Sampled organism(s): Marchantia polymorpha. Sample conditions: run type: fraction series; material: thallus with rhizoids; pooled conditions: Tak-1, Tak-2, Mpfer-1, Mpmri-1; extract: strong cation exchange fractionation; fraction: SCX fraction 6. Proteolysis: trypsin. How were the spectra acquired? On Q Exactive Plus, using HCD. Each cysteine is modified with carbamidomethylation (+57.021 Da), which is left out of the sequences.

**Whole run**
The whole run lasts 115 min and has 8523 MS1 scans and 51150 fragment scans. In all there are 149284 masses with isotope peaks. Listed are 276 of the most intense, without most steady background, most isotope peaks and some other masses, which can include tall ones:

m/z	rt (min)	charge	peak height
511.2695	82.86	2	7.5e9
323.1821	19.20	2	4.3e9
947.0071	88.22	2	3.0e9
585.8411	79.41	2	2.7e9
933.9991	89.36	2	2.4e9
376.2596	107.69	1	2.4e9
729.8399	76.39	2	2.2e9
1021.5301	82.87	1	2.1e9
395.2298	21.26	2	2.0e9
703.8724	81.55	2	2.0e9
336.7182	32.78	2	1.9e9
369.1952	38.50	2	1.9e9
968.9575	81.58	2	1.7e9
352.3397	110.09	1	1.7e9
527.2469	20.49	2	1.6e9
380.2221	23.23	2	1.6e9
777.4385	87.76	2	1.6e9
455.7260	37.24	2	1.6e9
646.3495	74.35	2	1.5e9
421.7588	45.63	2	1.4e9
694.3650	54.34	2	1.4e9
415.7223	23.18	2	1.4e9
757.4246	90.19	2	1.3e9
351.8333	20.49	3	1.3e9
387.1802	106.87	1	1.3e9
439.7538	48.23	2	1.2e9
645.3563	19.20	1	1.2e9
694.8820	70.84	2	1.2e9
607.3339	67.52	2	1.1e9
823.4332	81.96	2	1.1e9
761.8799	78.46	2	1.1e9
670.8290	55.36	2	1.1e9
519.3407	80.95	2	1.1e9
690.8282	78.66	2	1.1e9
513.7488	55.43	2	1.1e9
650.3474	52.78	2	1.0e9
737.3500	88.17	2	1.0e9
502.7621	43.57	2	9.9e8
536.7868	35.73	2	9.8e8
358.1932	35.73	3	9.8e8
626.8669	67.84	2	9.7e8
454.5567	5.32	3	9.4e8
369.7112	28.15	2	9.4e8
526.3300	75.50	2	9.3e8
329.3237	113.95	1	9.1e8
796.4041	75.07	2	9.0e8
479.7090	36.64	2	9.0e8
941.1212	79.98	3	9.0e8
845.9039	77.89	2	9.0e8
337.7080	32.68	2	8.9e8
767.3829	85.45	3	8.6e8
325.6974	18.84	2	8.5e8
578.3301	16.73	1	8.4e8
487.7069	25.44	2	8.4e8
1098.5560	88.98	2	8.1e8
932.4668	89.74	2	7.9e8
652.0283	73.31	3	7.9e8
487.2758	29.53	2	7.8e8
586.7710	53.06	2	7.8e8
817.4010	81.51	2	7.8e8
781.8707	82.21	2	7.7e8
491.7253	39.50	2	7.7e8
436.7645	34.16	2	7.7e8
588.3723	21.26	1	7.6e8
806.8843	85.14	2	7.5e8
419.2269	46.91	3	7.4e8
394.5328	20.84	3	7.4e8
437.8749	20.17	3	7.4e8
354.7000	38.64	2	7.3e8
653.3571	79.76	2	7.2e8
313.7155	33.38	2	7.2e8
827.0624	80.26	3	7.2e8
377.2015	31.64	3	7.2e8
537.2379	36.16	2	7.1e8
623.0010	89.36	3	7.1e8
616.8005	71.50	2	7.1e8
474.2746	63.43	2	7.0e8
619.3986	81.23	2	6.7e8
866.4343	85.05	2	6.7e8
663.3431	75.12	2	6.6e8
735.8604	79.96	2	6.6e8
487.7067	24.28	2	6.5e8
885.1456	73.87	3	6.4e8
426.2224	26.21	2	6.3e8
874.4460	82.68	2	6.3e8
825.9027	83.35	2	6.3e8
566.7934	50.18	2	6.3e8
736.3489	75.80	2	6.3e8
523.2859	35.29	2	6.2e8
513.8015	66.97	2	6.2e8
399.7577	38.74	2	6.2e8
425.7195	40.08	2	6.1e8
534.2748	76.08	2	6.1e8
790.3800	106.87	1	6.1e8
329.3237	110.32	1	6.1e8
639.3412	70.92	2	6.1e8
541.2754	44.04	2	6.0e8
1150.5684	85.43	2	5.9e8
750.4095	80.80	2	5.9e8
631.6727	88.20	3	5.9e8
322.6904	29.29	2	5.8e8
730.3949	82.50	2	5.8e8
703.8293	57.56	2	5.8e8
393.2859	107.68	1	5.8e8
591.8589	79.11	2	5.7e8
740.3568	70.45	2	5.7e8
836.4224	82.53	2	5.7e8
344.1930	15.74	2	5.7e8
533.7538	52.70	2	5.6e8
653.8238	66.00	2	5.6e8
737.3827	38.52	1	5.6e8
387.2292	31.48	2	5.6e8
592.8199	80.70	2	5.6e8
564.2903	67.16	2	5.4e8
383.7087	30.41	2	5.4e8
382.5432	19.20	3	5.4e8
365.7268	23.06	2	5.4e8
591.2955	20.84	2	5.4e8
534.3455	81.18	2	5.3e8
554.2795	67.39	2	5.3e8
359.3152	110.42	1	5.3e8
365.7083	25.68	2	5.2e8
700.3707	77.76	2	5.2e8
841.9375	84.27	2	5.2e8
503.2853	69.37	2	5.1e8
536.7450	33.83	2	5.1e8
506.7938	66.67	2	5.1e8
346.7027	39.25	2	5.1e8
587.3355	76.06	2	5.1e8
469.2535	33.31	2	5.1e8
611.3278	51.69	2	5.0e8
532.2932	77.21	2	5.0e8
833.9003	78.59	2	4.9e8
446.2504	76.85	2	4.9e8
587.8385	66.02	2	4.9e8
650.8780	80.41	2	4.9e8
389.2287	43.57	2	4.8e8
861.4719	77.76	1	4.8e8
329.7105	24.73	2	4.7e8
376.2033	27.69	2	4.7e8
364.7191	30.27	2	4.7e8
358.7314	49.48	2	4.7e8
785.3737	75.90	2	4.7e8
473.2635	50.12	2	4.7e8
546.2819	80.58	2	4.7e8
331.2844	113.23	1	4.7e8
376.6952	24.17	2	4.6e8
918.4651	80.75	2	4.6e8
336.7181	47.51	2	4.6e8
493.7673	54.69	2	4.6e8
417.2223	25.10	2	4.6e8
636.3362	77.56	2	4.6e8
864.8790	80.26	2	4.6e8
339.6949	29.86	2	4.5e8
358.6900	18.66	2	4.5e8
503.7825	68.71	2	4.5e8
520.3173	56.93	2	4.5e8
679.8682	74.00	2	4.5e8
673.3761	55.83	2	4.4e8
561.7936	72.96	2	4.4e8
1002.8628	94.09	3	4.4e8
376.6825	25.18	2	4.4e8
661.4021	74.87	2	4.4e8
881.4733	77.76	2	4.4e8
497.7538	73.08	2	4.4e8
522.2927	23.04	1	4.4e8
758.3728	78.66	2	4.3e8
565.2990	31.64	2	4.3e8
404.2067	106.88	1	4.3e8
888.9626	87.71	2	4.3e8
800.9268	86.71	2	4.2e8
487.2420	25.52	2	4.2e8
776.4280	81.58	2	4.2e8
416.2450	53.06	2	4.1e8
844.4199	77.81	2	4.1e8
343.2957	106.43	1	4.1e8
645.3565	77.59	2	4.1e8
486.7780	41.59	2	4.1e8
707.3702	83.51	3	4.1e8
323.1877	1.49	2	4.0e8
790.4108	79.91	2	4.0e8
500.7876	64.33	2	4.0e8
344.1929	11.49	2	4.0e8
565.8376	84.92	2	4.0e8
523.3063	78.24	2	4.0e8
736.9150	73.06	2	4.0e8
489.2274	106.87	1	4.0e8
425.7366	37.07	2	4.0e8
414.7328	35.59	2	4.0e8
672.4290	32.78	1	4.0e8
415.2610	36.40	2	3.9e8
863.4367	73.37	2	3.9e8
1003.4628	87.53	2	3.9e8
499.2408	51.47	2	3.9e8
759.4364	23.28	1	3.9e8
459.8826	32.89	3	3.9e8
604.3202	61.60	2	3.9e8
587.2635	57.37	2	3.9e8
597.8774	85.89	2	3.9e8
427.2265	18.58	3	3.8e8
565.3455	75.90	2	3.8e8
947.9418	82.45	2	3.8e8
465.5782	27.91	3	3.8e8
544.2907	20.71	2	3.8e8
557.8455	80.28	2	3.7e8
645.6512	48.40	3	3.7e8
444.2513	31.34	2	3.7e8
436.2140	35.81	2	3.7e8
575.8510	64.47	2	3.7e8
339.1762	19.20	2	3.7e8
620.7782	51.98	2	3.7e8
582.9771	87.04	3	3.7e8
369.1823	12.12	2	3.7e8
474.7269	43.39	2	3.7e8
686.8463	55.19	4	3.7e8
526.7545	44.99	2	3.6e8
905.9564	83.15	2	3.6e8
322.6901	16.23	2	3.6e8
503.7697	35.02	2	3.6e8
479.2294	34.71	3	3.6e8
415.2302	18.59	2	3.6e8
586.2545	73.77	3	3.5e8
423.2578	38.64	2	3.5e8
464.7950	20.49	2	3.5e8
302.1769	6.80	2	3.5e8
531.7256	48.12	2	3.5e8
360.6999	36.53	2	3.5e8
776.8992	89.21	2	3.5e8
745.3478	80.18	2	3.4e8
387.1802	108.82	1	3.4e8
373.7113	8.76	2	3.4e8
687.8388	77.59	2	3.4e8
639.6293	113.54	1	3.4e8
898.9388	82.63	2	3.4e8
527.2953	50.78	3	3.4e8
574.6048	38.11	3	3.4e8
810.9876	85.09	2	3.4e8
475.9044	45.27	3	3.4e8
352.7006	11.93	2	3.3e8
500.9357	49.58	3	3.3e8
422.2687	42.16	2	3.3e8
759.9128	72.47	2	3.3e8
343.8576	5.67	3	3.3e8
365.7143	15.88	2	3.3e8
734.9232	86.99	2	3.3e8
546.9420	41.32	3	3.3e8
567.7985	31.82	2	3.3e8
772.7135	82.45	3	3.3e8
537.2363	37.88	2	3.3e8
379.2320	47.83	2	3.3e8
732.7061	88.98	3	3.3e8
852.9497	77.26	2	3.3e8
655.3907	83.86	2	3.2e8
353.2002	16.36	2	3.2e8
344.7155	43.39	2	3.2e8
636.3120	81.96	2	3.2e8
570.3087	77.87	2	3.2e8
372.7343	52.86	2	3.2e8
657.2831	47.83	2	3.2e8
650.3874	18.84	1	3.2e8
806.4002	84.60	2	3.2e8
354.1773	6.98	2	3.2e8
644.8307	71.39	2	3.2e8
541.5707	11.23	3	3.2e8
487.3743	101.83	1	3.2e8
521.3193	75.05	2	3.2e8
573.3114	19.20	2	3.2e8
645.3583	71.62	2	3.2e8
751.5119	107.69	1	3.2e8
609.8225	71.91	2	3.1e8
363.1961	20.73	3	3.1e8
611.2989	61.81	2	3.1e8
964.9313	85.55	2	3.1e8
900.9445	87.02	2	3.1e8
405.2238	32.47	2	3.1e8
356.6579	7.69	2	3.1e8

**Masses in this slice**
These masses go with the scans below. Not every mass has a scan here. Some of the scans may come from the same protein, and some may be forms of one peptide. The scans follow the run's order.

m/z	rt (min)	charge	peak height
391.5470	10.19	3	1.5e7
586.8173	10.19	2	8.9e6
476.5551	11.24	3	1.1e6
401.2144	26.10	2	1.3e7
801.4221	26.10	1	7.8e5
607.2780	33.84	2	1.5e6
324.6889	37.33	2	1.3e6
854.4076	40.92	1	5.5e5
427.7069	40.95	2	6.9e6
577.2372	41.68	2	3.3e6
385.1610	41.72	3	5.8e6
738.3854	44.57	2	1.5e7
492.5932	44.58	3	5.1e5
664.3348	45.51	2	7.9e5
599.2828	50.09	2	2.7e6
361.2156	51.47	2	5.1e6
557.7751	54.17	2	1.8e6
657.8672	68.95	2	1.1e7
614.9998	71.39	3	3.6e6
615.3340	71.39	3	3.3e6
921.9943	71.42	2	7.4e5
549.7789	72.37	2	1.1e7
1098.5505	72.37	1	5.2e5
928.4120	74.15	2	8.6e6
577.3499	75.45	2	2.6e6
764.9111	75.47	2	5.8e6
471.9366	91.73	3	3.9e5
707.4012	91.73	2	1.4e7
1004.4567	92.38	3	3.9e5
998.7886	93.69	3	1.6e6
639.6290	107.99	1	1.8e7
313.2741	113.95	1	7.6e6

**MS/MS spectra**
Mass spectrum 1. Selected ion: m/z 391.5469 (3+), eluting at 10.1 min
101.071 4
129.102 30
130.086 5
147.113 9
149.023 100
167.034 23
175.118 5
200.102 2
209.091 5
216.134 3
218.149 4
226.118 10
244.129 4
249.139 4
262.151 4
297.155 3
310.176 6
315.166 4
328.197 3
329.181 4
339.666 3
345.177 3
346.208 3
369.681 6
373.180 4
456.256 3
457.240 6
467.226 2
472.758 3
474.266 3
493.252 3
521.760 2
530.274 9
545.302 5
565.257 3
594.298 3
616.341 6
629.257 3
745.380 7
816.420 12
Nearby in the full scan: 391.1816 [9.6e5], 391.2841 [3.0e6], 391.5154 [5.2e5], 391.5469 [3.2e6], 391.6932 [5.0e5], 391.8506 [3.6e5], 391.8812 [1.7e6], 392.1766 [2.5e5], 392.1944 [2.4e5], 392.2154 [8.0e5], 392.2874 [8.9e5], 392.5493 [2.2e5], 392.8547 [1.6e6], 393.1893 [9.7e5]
Suggested sequence: IDKAEAAQQAK (99%)
Source protein: WPP domain-containing protein (AXG93_1543s1190, A0A176VYM4)
Fragment matches: 129.102 [y1-H2O] | 816.420 [y8] | 147.113 [y1] | 530.274 [y10(2+)] | 745.380 [y7] | 616.341 [y6] | 457.240 [y4-NH3] | 545.302 [y5] | 130.086 [y1-NH3] | 101.071 [imm(Q)] | 218.149 [y2] | 315.166 [DKA internal] | 329.181 [y3-NH3] | 474.266 [y4] | 472.758 [y9(2+)] | 456.256 [y4-H2O] | 328.197 [y3-H2O] | 346.208 [y3] | 521.760 [y10-NH3(2+)]

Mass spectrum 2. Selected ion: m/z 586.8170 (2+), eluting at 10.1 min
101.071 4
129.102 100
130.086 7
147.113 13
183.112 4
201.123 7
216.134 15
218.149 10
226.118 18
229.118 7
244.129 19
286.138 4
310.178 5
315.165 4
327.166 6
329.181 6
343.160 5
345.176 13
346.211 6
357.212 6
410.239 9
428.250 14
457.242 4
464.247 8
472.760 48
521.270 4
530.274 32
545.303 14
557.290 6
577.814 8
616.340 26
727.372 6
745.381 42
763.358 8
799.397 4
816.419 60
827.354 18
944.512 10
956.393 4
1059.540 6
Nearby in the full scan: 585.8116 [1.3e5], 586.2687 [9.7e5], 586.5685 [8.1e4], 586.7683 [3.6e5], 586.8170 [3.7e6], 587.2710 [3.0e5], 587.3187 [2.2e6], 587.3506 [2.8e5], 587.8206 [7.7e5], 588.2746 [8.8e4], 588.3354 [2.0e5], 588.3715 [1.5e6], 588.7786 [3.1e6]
The same neutral mass as scan 1, at another charge and at about the same time. Shared peaks include that scan's y2, y3, y5, y6, y7, y8, y9(2+) and y10(2+).
Suggested sequence: IDKAEAAQQAK (99%)
Source protein: WPP domain-containing protein (AXG93_1543s1190, A0A176VYM4)
Fragment matches: 129.102 [y1-H2O] | 816.419 [y8] | 472.760 [y9(2+)] | 745.381 [y7] | 530.274 [y10(2+)] | 616.340 [y6] | 244.129 [DK internal] | 216.134 [DK-CO internal] | 428.250 [b4] | 545.303 [y5] | 147.113 [y1] | 218.149 [y2] | 944.512 [y9] | 410.239 [b4-H2O] | 464.247 [y9-NH3(2+)] | 577.814 [parent-H2O(2+)] | 201.123 [a2] | 130.086 [y1-NH3] | 229.118 [b2] | 329.181 [y3-NH3] | 1059.540 [y10] | 357.212 [b3] | 346.211 [y3] | 727.372 [y7-H2O] | 557.290 [b5] | 343.160 [AEAA internal] | 799.397 [y8-NH3] | 315.165 [DKA internal] | 101.071 [imm(Q)] | 521.270 [y10-H2O(2+)] | 457.242 [y4-NH3]

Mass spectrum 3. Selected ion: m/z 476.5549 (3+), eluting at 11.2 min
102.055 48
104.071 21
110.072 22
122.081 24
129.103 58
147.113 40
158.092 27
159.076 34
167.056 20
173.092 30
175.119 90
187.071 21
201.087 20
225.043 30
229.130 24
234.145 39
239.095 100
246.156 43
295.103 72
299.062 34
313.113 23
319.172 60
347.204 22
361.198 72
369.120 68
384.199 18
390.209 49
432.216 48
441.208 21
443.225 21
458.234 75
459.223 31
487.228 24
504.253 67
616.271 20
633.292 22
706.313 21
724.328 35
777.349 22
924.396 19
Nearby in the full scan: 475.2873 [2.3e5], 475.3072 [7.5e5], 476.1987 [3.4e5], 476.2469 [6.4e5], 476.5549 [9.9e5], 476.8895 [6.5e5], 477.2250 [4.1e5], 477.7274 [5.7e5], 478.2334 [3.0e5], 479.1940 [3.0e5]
Suggested sequence: AEVHGETAENAGSR (99%)
Source protein: Uncharacterized protein (AXG93_2396s1060, A0A176VFQ3)
Fragment matches: 175.119 [y1] | 504.253 [y5] | 319.172 [y3] | 390.209 [y4] | 102.055 [imm(E)] | 724.328 [b7] | 173.092 [a2] | 158.092 [y1-NH3] | 487.228 [y5-NH3] | 633.292 [y6] | 110.072 [imm(H)] | 777.349 [b8-H2O] | 706.313 [b7-H2O] | 616.271 [y6-NH3] | 201.087 [b2] | 924.396 [b9]

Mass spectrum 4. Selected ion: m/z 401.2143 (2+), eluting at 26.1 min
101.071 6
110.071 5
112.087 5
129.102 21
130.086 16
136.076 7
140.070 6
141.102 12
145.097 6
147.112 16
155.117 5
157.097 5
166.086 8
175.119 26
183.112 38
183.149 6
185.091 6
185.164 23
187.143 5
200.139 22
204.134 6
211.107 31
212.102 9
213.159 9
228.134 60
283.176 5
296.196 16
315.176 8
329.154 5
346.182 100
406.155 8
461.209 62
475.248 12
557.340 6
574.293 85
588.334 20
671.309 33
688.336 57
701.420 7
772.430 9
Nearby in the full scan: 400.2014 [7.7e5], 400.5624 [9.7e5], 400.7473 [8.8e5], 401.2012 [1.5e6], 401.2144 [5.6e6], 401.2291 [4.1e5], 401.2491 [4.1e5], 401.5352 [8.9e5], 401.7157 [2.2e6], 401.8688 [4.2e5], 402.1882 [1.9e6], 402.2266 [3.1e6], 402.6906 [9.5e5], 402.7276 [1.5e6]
Suggested sequence: LNLDGNR (99%)
Source protein: WPP domain-containing protein (AXG93_1543s1190, A0A176VYM4)
Fragment matches: 346.182 [y3] | 574.293 [y5] | 461.209 [y4] | 228.134 [b2] | 688.336 [y6] | 671.309 [y6-NH3] | 211.107 [b2-NH3] | 175.119 [y1] | 200.139 [a2] | 112.087 [imm(R-NH3)] | 329.154 [y3-NH3]

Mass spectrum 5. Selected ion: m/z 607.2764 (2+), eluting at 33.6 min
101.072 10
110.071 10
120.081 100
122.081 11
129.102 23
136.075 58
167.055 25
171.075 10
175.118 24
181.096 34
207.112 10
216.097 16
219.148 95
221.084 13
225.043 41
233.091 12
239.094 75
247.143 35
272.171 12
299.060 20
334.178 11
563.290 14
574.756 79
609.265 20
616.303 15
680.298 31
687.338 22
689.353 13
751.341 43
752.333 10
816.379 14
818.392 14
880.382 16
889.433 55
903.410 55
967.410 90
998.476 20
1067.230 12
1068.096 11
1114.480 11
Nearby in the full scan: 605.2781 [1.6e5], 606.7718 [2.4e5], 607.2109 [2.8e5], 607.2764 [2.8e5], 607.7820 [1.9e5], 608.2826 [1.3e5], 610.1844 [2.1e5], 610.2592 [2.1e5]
Suggested sequence: VFSEAAEM[Oxidation]ASR (90%)
Source protein: S1 motif domain-containing protein (AXG93_4620s2220, A0A176VXB8)
Fragment matches: 120.081 [imm(F)] | 219.148 [a2] | 967.410 [y9] | 903.410 [y9-CH4SO] | 751.341 [y7] | 247.143 [b2] | 680.298 [y6] | 175.118 [y1] | 687.338 [y7-CH4SO] | 609.265 [y5] | 880.382 [y8] | 616.303 [y6-CH4SO] | 816.379 [y8-CH4SO] | 1114.480 [y10] | 334.178 [b3]

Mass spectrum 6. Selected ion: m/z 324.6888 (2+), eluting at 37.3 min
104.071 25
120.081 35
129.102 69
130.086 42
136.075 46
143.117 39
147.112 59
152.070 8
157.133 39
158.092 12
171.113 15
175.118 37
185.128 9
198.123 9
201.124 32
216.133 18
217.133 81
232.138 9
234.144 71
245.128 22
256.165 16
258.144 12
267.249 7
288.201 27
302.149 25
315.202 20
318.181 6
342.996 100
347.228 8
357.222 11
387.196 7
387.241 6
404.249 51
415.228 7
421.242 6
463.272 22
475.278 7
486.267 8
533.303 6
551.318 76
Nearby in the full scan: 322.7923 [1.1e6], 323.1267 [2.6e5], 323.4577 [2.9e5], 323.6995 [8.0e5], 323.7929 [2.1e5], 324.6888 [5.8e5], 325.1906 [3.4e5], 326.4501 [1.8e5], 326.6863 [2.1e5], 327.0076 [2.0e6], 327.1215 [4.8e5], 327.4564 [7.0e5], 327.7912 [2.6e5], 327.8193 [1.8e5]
Suggested sequence: not identified

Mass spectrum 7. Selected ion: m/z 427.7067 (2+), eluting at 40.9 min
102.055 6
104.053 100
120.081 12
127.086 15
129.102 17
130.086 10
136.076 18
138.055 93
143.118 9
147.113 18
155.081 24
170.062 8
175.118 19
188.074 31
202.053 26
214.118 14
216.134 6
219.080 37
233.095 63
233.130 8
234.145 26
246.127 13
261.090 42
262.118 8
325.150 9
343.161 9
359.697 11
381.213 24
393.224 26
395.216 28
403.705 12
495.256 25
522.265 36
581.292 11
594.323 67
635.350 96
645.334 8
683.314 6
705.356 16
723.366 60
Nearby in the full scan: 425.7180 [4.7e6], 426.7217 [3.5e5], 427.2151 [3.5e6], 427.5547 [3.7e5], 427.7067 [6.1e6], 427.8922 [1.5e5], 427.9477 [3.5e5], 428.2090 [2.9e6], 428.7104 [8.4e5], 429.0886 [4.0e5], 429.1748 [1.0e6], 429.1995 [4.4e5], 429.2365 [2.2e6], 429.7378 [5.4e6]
Suggested sequence: MEVNFSK (99%)
Source protein: RRM domain-containing protein (AXG93_3040s1210, A0A176W113)
Fragment matches: 104.053 [imm(M)] | 594.323 [y5] | 233.095 [a2] | 723.366 [y6] | 261.090 [b2] | 234.145 [y2] | 495.256 [y4] | 381.213 [y3] | 147.113 [y1] | 129.102 [y1-H2O] | 705.356 [y6-H2O] | 214.118 [VN internal] | 120.081 [imm(F)] | 130.086 [y1-NH3] | 343.161 [EVN internal] | 325.150 [EVN-H2O internal] | 262.118 [NF internal] | 102.055 [imm(E)] | 216.134 [y2-H2O]

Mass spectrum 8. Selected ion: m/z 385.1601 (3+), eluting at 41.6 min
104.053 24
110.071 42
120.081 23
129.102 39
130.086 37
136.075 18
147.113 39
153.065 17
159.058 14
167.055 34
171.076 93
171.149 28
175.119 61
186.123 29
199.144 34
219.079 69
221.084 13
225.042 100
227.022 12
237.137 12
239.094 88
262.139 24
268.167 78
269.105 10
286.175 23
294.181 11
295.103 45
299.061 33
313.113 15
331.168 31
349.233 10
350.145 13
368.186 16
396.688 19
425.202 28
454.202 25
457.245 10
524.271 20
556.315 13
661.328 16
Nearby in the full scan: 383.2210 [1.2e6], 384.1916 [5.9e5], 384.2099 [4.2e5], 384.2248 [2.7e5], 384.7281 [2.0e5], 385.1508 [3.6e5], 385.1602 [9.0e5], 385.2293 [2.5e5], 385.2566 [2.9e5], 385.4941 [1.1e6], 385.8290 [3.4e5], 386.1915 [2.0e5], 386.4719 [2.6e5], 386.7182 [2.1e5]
Suggested sequence: DMDMHVYDK (99%)
Source protein: Uncharacterized protein (AXG93_1953s1440, A0A176VQJ9)
Fragment matches: 219.079 [a2] | 110.071 [imm(H)] | 129.102 [y1-H2O] | 147.113 [y1] | 130.086 [y1-NH3] | 331.168 [y5(2+)] | 425.202 [y3] | 454.202 [y7(2+)] | 262.139 [y2] | 104.053 [imm(M)] | 524.271 [y4] | 396.688 [y6(2+)] | 136.075 [imm(Y)] | 661.328 [y5]

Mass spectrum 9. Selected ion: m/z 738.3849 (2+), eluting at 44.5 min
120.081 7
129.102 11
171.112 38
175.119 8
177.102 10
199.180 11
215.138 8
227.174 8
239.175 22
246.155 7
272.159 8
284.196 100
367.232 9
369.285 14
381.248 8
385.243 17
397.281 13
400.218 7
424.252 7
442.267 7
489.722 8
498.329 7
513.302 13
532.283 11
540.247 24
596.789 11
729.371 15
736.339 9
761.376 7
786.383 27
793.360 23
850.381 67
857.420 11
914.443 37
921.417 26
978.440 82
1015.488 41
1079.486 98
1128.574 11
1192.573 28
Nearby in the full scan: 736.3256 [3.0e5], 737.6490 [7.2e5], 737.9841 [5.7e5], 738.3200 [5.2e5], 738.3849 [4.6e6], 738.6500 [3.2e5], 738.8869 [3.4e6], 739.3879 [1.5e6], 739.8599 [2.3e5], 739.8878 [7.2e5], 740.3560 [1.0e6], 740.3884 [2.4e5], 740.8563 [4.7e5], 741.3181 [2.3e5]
Suggested sequence: VAIITGAGGGM[Oxidation]GSAAAR (99%)
Source protein: Uncharacterized protein (AXG93_1953s1440, A0A176VQJ9)
Fragment matches: 284.196 [b3] | 1079.486 [y13] | 978.440 [y12] | 850.381 [y10] | 1015.488 [y13-CH4SO] | 171.112 [b2] | 914.443 [y12-CH4SO] | 1192.573 [y14] | 786.383 [y10-CH4SO] | 921.417 [y11] | 540.247 [y13(2+)] | 793.360 [y9] | 385.243 [IITG internal] | 729.371 [parent-H2O(2+)] | 369.285 [a4] | 397.281 [b4] | 596.789 [y14(2+)] | 532.283 [y6] | 857.420 [y11-CH4SO] | 1128.574 [y14-CH4SO] | 199.180 [II-CO internal] | 736.339 [y8] | 175.119 [y1] | 227.174 [II internal] | 215.138 [IT internal] | 272.159 [ITG internal] | 489.722 [y12(2+)] | 246.155 [y2] | 498.329 [b5]

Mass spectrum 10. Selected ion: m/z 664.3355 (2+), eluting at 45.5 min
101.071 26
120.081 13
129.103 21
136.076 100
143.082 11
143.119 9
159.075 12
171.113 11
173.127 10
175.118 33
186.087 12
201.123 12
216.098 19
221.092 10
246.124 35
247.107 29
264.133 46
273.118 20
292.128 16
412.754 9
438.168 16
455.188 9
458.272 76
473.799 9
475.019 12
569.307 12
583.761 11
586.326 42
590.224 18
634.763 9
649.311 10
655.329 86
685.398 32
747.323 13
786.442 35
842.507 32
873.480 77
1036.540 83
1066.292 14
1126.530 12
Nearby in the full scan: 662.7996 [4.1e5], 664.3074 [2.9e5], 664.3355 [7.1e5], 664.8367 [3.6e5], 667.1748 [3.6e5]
Suggested sequence: QYYSTVQPSVR (99%)
Source protein: RRM domain-containing protein (AXG93_3040s1210, A0A176W113)
Fragment matches: 136.076 [imm(Y)] | 655.329 [parent-H2O(2+)] | 1036.540 [y9] | 873.480 [y8] | 458.272 [y4] | 264.133 [a2] | 586.326 [y5] | 786.442 [y7] | 175.118 [y1] | 685.398 [y6] | 101.071 [a1] | 292.128 [b2] | 438.168 [b3-NH3] | 201.123 [TV internal] | 569.307 [y5-NH3] | 173.127 [TV-CO internal] | 455.188 [b3]

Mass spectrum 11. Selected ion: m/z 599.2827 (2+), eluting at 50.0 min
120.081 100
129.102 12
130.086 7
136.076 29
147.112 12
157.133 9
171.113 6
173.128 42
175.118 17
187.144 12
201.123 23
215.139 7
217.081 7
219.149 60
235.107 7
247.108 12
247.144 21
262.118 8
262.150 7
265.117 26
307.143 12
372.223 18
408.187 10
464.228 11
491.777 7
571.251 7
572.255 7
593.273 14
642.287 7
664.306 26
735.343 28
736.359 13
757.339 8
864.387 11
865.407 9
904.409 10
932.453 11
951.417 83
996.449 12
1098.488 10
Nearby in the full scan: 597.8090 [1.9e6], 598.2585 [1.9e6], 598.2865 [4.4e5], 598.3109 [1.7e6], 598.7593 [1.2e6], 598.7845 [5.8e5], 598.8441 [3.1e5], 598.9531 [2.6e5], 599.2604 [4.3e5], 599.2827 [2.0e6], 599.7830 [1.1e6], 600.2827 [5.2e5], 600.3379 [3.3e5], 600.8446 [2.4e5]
Against scan 5, this peptide measures about 15.99 Da lighter. The peaks in common include scan 5's b2 and y1. Shifted by that mass: scan 5's y5 to 593.273, y6 to 664.306, y7 to 735.343, y8 to 864.387, y9 to 951.417.
Suggested sequence: VFSEAAEMASR (99%)
Source protein: S1 motif domain-containing protein (AXG93_4620s2220, A0A176VXB8)
Fragment matches: 120.081 [imm(F)] | 951.417 [y9] | 219.149 [a2] | 735.343 [y7] | 664.306 [y6] | 247.144 [b2] | 175.118 [y1] | 593.273 [y5] | 864.387 [y8] | 464.228 [y4] | 1098.488 [y10] | 262.150 [y2] | 217.081 [SE internal] | 235.107 [FS internal]

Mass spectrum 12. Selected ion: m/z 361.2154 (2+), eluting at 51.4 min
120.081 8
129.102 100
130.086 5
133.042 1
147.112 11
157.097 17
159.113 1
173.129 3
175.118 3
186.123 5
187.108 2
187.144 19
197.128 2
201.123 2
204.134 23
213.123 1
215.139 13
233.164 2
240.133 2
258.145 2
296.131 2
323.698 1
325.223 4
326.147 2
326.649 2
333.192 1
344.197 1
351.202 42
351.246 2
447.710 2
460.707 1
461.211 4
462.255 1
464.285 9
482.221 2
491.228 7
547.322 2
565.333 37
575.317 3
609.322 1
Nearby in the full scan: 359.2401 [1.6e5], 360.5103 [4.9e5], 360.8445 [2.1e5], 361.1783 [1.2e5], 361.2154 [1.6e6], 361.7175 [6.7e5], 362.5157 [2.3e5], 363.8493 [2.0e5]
Suggested sequence: GVTLFGK (85%)
Source protein: RRM domain-containing protein (AXG93_3040s1210, A0A176W113)
Fragment matches: 129.102 [a2] | 351.202 [y3] | 565.333 [y5] | 204.134 [y2] | 187.144 [TL-CO internal] | 157.097 [b2] | 215.139 [TL internal] | 147.112 [y1] | 464.285 [y4] | 120.081 [imm(F)] | 130.086 [y1-NH3] | 186.123 [y2-H2O] | 173.129 [VT-CO internal] | 575.317 [b6] | 258.145 [b3] | 201.123 [VT internal] | 240.133 [b3-H2O] | 187.108 [y2-NH3] | 197.128 [TL-H2O internal] | 547.322 [y5-H2O] | 323.698 [y6-H2O(2+)] | 333.192 [y3-H2O]

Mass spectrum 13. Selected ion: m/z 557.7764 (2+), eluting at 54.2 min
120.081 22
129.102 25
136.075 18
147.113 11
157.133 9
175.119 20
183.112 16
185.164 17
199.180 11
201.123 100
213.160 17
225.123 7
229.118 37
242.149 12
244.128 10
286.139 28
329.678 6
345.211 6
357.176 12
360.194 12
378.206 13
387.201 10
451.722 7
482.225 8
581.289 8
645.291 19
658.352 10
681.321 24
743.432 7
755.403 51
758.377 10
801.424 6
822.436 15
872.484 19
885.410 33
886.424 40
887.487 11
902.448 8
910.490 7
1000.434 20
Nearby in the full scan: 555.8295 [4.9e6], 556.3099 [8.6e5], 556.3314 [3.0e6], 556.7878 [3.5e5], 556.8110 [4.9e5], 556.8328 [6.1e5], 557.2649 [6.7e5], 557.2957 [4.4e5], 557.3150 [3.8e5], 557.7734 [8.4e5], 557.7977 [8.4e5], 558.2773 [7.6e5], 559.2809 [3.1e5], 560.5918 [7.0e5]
Suggested sequence: DIGAIYSM[Oxidation]TK (99%)
Source protein: Uncharacterized protein (AXG93_1953s1440, A0A176VQJ9)
Fragment matches: 201.123 [a2] | 886.424 [y8] | 229.118 [b2] | 286.139 [b3] | 129.102 [y1-H2O] | 645.291 [y5] | 136.075 [imm(Y)] | 822.436 [y8-CH4SO] | 242.149 [IGA internal] | 357.176 [b4] | 147.113 [y1] | 758.377 [y6] | 581.289 [y5-CH4SO] | 482.225 [y4]

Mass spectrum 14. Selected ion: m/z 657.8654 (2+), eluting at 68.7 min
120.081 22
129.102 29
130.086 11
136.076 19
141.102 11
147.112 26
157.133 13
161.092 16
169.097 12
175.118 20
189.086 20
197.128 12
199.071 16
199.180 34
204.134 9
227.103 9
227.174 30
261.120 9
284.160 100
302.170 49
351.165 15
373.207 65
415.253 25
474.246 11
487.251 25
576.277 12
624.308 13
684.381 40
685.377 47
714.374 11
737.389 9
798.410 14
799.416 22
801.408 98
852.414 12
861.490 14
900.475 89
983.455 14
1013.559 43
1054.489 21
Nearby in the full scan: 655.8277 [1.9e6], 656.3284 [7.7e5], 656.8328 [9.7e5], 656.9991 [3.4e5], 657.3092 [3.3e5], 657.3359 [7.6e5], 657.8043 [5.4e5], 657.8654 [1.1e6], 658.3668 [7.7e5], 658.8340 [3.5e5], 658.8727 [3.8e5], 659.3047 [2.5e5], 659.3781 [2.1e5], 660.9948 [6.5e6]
Suggested sequence: STLLVSNLNPEK (99%)
Source protein: RRM domain-containing protein (AXG93_3040s1210, A0A176W113)
Fragment matches: 284.160 [b3-H2O] | 801.408 [y7] | 900.475 [y8] | 373.207 [y3] | 302.170 [b3] | 1013.559 [y9] | 199.180 [LL-CO internal] | 227.174 [LL internal] | 129.102 [y1-H2O] | 147.112 [y1] | 487.251 [y4] | 415.253 [b4] | 189.086 [b2] | 161.092 [a2] | 130.086 [y1-NH3] | 714.374 [y6] | 227.103 [PE internal]

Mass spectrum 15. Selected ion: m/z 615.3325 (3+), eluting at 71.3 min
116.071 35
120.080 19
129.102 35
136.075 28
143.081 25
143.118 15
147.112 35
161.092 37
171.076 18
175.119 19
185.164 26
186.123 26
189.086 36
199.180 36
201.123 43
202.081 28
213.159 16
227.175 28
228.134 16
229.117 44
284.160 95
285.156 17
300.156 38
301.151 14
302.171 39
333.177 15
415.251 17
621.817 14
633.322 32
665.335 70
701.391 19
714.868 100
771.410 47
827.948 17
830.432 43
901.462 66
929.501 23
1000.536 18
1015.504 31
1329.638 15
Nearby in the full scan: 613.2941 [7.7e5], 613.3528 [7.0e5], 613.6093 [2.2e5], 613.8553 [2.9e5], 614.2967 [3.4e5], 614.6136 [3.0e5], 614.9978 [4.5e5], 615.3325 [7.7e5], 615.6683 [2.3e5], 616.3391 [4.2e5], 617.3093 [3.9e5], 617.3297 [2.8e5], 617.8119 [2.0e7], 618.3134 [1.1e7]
Suggested sequence: STLLVSNLNPEKVDADK as its M+1 isotope (99%)
Source protein: RRM domain-containing protein (AXG93_3040s1210, A0A176W113)
Fragment matches: 714.868 [y13(2+)] | 284.160 [b3-H2O] | 665.335 [y12(2+)] | 901.462 [y8] | 771.410 [y14(2+)] | 302.171 [b3] | 161.092 [a2] | 199.180 [LL-CO internal] | 189.086 [b2] | 129.102 [y1-H2O] | 147.112 [y1] | 1015.504 [y9] | 202.081 [SN internal] | 227.175 [LL internal] | 185.164 [LV-CO internal] | 171.076 [b2-H2O] | 415.251 [b4] | 827.948 [y15(2+)] | 213.159 [LV internal] | 228.134 [NL internal] | 333.177 [y3] | 301.151 [VSN internal] | 621.817 [y11(2+)]

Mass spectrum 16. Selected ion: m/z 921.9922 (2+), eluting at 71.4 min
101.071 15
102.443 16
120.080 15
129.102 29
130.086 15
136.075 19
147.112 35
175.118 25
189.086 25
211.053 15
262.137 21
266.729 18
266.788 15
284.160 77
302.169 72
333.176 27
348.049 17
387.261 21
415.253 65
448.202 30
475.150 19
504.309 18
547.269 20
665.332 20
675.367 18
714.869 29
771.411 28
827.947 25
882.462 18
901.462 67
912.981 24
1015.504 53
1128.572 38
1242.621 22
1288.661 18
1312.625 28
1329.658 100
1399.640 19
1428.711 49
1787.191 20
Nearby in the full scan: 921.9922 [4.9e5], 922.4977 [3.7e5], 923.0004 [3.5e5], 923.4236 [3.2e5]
Relative to scan 14, the neutral mass is about 528.25 Da heavier. Shared peaks include scan 14's b2, b3, b4 and y1. Shifted by that mass: scan 14's y3 to 901.462 (y8 here), y4 to 1015.504 (y9 here), y6 to 1242.621 (y11 here), y7 to 1329.658 (y12 here), y8 to 1428.711 (y13 here).
Suggested sequence: STLLVSNLNPEKVDADK (99%)
Source protein: RRM domain-containing protein (AXG93_3040s1210, A0A176W113)
Fragment matches: 1329.658 [y12] | 284.160 [b3-H2O] | 302.169 [b3] | 901.462 [y8] | 415.253 [b4] | 1015.504 [y9] | 1428.711 [y13] | 1128.572 [y10] | 147.112 [y1] | 448.202 [y4] | 714.869 [y13(2+)] | 129.102 [y1-H2O] | 1312.625 [y12-NH3] | 771.411 [y14(2+)] | 333.176 [y3] | 827.947 [y15(2+)] | 189.086 [b2] | 912.981 [parent-H2O(2+)] | 1242.621 [y11] | 387.261 [a4] | 262.137 [y2] | 547.269 [y5] | 665.332 [y12(2+)] | 675.367 [y6] | 130.086 [y1-NH3]

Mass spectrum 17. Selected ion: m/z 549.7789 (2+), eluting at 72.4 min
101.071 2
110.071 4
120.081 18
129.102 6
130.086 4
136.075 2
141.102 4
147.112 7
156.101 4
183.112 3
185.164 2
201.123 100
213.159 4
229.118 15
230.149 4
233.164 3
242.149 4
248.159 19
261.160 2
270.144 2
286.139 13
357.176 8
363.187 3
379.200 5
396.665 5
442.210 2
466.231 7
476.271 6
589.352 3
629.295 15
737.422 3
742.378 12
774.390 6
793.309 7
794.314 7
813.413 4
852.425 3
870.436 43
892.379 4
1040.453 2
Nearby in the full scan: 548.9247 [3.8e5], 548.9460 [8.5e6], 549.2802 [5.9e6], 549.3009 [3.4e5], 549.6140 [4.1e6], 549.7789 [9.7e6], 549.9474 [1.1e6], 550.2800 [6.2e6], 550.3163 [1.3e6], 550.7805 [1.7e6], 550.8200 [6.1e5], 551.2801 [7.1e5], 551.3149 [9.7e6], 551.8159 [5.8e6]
Relative to scan 13, the neutral mass is about 15.99 Da lighter. Recurring here: scan 13's b2, b3, b4 and y1. Moved by the same mass: scan 13's y4 to 466.231, y5 to 629.295, y6 to 742.378, y8 to 870.436.
Suggested sequence: DIGAIYSMTK (99%)
Source protein: Uncharacterized protein (AXG93_1953s1440, A0A176VQJ9)
Fragment matches: 201.123 [a2] | 870.436 [y8] | 248.159 [y2] | 629.295 [y5] | 229.118 [b2] | 286.139 [b3] | 742.378 [y6] | 357.176 [b4] | 466.231 [y4] | 147.112 [y1] | 129.102 [y1-H2O] | 379.200 [y3] | 813.413 [y7] | 230.149 [y2-H2O] | 242.149 [IGA internal] | 130.086 [y1-NH3] | 852.425 [y8-H2O] | 136.075 [imm(Y)]

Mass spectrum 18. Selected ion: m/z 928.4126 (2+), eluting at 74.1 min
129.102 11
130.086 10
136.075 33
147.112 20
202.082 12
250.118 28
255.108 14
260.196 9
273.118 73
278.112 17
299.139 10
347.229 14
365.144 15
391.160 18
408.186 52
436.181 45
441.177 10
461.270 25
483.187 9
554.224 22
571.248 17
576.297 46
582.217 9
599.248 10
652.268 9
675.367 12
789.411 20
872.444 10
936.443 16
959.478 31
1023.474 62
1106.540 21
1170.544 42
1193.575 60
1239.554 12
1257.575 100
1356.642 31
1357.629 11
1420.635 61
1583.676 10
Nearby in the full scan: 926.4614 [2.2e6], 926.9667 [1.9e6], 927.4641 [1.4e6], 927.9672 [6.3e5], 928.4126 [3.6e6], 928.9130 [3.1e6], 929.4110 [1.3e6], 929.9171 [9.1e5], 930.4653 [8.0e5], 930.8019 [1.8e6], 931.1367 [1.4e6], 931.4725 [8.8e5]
Suggested sequence: ASNYYSFSM[Oxidation]NVDNSLK (99%)
Source protein: Uncharacterized protein (AXG93_221s1100, A0A176VMQ2)
Fragment matches: 1257.575 [y11] | 273.118 [b3] | 1023.474 [y9] | 1420.635 [y12] | 1193.575 [y11-CH4SO] | 408.186 [a4] | 576.297 [y5] | 436.181 [b4] | 1170.544 [y10] | 136.075 [imm(Y)] | 959.478 [y9-CH4SO] | 1356.642 [y12-CH4SO] | 250.118 [NY-CO internal] | 461.270 [y4] | 1106.540 [y10-CH4SO] | 789.411 [y7] | 147.112 [y1] | 278.112 [NY internal] | 571.248 [a5] | 936.443 [y8] | 365.144 [SNY internal] | 347.229 [y3] | 255.108 [b3-H2O] | 202.082 [SN internal] | 1239.554 [y11-H2O] | 675.367 [y6] | 129.102 [y1-H2O] | 599.248 [b5] | 872.444 [y8-CH4SO] | 130.086 [y1-NH3] | 441.177 [NYY internal] | 260.196 [y2] | 582.217 [b5-NH3]

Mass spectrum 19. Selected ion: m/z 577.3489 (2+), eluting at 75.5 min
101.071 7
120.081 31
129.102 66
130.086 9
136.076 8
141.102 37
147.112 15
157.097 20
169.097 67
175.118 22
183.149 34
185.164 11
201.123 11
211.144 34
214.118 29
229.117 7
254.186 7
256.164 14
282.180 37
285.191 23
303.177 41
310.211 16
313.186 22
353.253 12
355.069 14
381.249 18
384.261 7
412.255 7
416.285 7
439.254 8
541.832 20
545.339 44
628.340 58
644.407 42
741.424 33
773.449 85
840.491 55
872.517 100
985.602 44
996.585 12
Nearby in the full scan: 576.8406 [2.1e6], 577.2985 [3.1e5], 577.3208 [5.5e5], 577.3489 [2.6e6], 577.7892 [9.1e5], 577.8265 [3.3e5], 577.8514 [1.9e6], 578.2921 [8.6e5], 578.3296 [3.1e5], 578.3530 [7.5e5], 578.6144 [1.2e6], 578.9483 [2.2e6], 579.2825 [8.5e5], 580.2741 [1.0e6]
Suggested sequence: APIVEVGTVLR (99%)
Source protein: S1 motif domain-containing protein (AXG93_4620s2220, A0A176VXB8)
Fragment matches: 872.517 [y8] | 773.449 [y7] | 169.097 [b2] | 129.102 [VG-CO internal] | 985.602 [y9] | 545.339 [y5] | 644.407 [y6] | 141.102 [a2] | 282.180 [b3] | 183.149 [PI-CO internal] | 211.144 [PI internal] | 175.118 [y1] | 541.832 [y10(2+)] | 157.097 [VG internal] | 381.249 [b4] | 310.211 [PIV internal] | 353.253 [a4] | 201.123 [TV internal] | 439.254 [PIVE internal] | 229.117 [VE internal] | 254.186 [a3]

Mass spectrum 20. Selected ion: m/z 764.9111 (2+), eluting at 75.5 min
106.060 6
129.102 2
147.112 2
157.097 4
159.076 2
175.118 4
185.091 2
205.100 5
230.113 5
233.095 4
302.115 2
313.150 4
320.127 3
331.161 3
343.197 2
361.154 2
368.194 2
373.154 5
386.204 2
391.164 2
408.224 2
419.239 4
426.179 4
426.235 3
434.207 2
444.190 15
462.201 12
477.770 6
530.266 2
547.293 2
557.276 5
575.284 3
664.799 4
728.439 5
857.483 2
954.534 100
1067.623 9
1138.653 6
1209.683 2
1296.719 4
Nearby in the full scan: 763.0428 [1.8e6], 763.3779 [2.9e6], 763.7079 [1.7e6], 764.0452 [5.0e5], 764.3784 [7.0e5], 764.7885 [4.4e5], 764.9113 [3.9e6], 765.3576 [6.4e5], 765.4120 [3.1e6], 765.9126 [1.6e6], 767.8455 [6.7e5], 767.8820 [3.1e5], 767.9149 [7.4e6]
Suggested sequence: TMSAAIPEGVQVAVR (99%)
Source protein: J domain-containing protein (AXG93_2931s1550, A0A176VXB1)
Fragment matches: 954.534 [y9] | 444.190 [b5-H2O] | 462.201 [b5] | 1067.623 [y10] | 477.770 [y9(2+)] | 1138.653 [y11] | 230.113 [SAA internal] | 205.100 [a2] | 728.439 [y7] | 557.276 [b6-H2O] | 373.154 [b4-H2O] | 233.095 [b2] | 175.118 [y1] | 1296.719 [y13] | 157.097 [GV internal] | 575.284 [b6] | 320.127 [b3] | 302.115 [b3-H2O] | 434.207 [a5] | 159.076 [SA internal] | 391.164 [b4] | 129.102 [GV-CO internal] | 857.483 [y8] | 361.154 [MSAA internal] | 343.197 [SAAI internal] | 547.293 [a6] | 1209.683 [y12]

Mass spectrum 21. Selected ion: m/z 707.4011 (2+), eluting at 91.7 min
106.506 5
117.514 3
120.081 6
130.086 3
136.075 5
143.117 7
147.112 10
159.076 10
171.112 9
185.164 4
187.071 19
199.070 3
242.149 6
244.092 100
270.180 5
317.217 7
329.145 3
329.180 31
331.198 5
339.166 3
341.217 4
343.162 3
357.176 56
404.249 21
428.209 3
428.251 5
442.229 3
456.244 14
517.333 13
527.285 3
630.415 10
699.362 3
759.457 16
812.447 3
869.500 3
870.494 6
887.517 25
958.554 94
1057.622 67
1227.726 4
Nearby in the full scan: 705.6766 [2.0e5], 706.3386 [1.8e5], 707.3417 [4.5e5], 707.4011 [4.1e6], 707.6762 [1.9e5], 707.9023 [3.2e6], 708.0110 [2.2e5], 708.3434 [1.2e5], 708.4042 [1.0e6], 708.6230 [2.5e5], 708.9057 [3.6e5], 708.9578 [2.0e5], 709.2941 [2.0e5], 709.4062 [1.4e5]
Suggested sequence: DAGLVAQEILSGIK (99%)
Source protein: WPP domain-containing protein (AXG93_1543s1190, A0A176VYM4)
Fragment matches: 244.092 [b3] | 958.554 [y9] | 1057.622 [y10] | 357.176 [b4] | 329.180 [a4] | 887.517 [y8] | 404.249 [y4] | 187.071 [b2] | 759.457 [y7] | 456.244 [b5] | 517.333 [y5] | 630.415 [y6] | 147.112 [y1] | 159.076 [a2] | 171.112 [GL internal] | 143.117 [GL-CO internal] | 317.217 [y3] | 870.494 [y8-NH3] | 242.149 [AGL internal] | 428.251 [a5] | 270.180 [GLV internal] | 1227.726 [y12] | 341.217 [AGLV internal] | 329.145 [AQE internal] | 130.086 [y1-NH3] | 527.285 [b6] | 442.229 [AQEI internal] | 339.166 [b4-H2O] | 869.500 [y8-H2O]

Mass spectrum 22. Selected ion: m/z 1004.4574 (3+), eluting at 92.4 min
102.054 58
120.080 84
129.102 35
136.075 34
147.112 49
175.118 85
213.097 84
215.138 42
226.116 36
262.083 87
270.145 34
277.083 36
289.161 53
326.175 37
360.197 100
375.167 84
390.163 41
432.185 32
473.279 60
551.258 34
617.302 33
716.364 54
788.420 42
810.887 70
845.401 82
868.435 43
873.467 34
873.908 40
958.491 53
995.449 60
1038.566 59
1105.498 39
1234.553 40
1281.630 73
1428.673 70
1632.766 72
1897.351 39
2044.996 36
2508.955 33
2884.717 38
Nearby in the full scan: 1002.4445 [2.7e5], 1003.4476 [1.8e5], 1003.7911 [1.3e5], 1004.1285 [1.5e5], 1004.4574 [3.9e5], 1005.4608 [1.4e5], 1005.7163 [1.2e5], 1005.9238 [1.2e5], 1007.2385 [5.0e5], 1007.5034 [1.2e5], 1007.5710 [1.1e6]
Suggested sequence: SSLTEVDQEEDNISEVEM[Oxidation]IENEIANR as its M+2 isotope (90%)
Source protein: S1 motif domain-containing protein (AXG93_4620s2220, A0A176VXB8)
Fragment matches: 360.197 [y3] | 175.118 [y1] | 845.401 [y7] | 473.279 [y4] | 102.054 [imm(E)] | 716.364 [y6] | 289.161 [y2] | 958.491 [y8] | 1234.553 [y10] | 270.145 [b3-H2O] | 617.302 [b6]

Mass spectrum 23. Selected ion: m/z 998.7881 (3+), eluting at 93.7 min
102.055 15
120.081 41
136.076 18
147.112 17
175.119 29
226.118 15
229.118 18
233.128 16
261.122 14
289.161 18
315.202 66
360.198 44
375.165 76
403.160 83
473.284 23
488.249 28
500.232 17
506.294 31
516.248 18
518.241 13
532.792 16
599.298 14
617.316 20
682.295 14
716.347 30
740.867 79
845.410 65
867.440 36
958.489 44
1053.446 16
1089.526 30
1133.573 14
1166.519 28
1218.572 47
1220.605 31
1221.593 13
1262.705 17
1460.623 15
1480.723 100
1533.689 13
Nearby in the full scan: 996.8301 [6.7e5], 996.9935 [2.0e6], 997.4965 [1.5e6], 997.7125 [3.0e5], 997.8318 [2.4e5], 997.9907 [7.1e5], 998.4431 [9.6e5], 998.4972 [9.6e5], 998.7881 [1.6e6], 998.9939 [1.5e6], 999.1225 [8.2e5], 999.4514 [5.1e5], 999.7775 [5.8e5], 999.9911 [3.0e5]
Suggested sequence: SSLTEVDQEEDNISEVEMIENEIANR as its M+1 isotope (80%); else SSLTEVDQEEDN[Deamidated]ISEVEMIENEIANR (5%)
The extra dalton could be deamidation or an isotope peak.
Source protein: S1 motif domain-containing protein (AXG93_4620s2220, A0A176VXB8)
Fragment matches under the best match: 845.410 [y7] | 1218.572 [y10] | 360.198 [y3] | 958.489 [y8] | 1089.526 [y9] | 175.119 [y1] | 473.284 [y4] | 617.316 [b6] | 289.161 [y2] | 500.232 [b5-H2O] | 102.055 [imm(E)] | 1460.623 [b13] | 599.298 [b6-H2O] | 518.241 [b5]

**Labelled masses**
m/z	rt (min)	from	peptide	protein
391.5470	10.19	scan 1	IDKAEAAQQAK	WPP domain-containing protein (A0A176VYM4)
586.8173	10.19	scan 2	IDKAEAAQQAK	WPP domain-containing protein (A0A176VYM4)
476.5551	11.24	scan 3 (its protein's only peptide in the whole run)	AEVHGETAENAGSR	Uncharacterized protein (A0A176VFQ3) (rests on one peptide)
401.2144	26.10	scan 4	LNLDGNR	WPP domain-containing protein (A0A176VYM4)
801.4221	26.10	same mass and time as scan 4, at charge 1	LNLDGNR	WPP domain-containing protein (A0A176VYM4)
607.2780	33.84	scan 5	VFSEAAEM[Oxidation]ASR	S1 motif domain-containing protein (A0A176VXB8)
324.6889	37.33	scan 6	not assigned	-
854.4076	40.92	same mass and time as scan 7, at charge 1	MEVNFSK	RRM domain-containing protein (A0A176W113)
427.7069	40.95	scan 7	MEVNFSK	RRM domain-containing protein (A0A176W113)
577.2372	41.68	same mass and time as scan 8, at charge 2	DMDMHVYDK	Uncharacterized protein (A0A176VQJ9)
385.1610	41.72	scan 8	DMDMHVYDK	Uncharacterized protein (A0A176VQJ9)
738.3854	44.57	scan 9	VAIITGAGGGM[Oxidation]GSAAAR	Uncharacterized protein (A0A176VQJ9)
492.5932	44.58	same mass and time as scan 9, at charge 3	VAIITGAGGGM[Oxidation]GSAAAR	Uncharacterized protein (A0A176VQJ9)
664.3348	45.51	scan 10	QYYSTVQPSVR	RRM domain-containing protein (A0A176W113)
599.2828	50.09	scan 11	VFSEAAEMASR	S1 motif domain-containing protein (A0A176VXB8)
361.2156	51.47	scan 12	GVTLFGK	RRM domain-containing protein (A0A176W113)
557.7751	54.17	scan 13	DIGAIYSM[Oxidation]TK	Uncharacterized protein (A0A176VQJ9)
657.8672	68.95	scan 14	STLLVSNLNPEK	RRM domain-containing protein (A0A176W113)
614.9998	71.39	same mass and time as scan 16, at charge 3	STLLVSNLNPEKVDADK	RRM domain-containing protein (A0A176W113)
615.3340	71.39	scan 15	STLLVSNLNPEKVDADK as its M+1 isotope	RRM domain-containing protein (A0A176W113)
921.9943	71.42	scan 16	STLLVSNLNPEKVDADK	RRM domain-containing protein (A0A176W113)
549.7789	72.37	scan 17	DIGAIYSMTK	Uncharacterized protein (A0A176VQJ9)
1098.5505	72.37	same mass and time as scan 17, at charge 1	DIGAIYSMTK	Uncharacterized protein (A0A176VQJ9)
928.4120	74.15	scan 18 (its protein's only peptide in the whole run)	ASNYYSFSM[Oxidation]NVDNSLK	Uncharacterized protein (A0A176VMQ2) (rests on one peptide)
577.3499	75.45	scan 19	APIVEVGTVLR	S1 motif domain-containing protein (A0A176VXB8)
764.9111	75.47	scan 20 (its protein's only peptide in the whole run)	TMSAAIPEGVQVAVR	J domain-containing protein (A0A176VXB1) (rests on one peptide)
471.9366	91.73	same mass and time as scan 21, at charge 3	DAGLVAQEILSGIK	WPP domain-containing protein (A0A176VYM4)
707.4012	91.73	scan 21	DAGLVAQEILSGIK	WPP domain-containing protein (A0A176VYM4)
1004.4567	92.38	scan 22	SSLTEVDQEEDNISEVEM[Oxidation]IENEIANR as its M+2 isotope	S1 motif domain-containing protein (A0A176VXB8)
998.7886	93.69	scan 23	SSLTEVDQEEDNISEVEMIENEIANR as its M+1 isotope (uncertain)	S1 motif domain-containing protein (A0A176VXB8)
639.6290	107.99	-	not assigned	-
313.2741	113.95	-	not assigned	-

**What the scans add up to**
- Scans 1, 2, 4 and 21: 3 peptides of WPP domain-containing protein (AXG93_1543s1190, A0A176VYM4). These scans cover residues 45-55, 159-172 and 465-471 of its 531 residues.
- Scans 5, 11, 19, 22 and 23: 3 peptides of S1 motif domain-containing protein (AXG93_4620s2220, A0A176VXB8). These scans cover residues 349-359, 558-568 and 571-596 of its 617 residues.
- Scans 7, 10, 12, 14, 15 and 16: 5 peptides of RRM domain-containing protein (AXG93_3040s1210, A0A176W113). These scans cover residues 134-144, 384-400, 443-449 and 451-457 of its 571 residues.
- Scans 8, 9, 13 and 17: 3 peptides of Uncharacterized protein (AXG93_1953s1440, A0A176VQJ9). These scans cover residues 47-63, 142-150 and 192-201 of its 308 residues.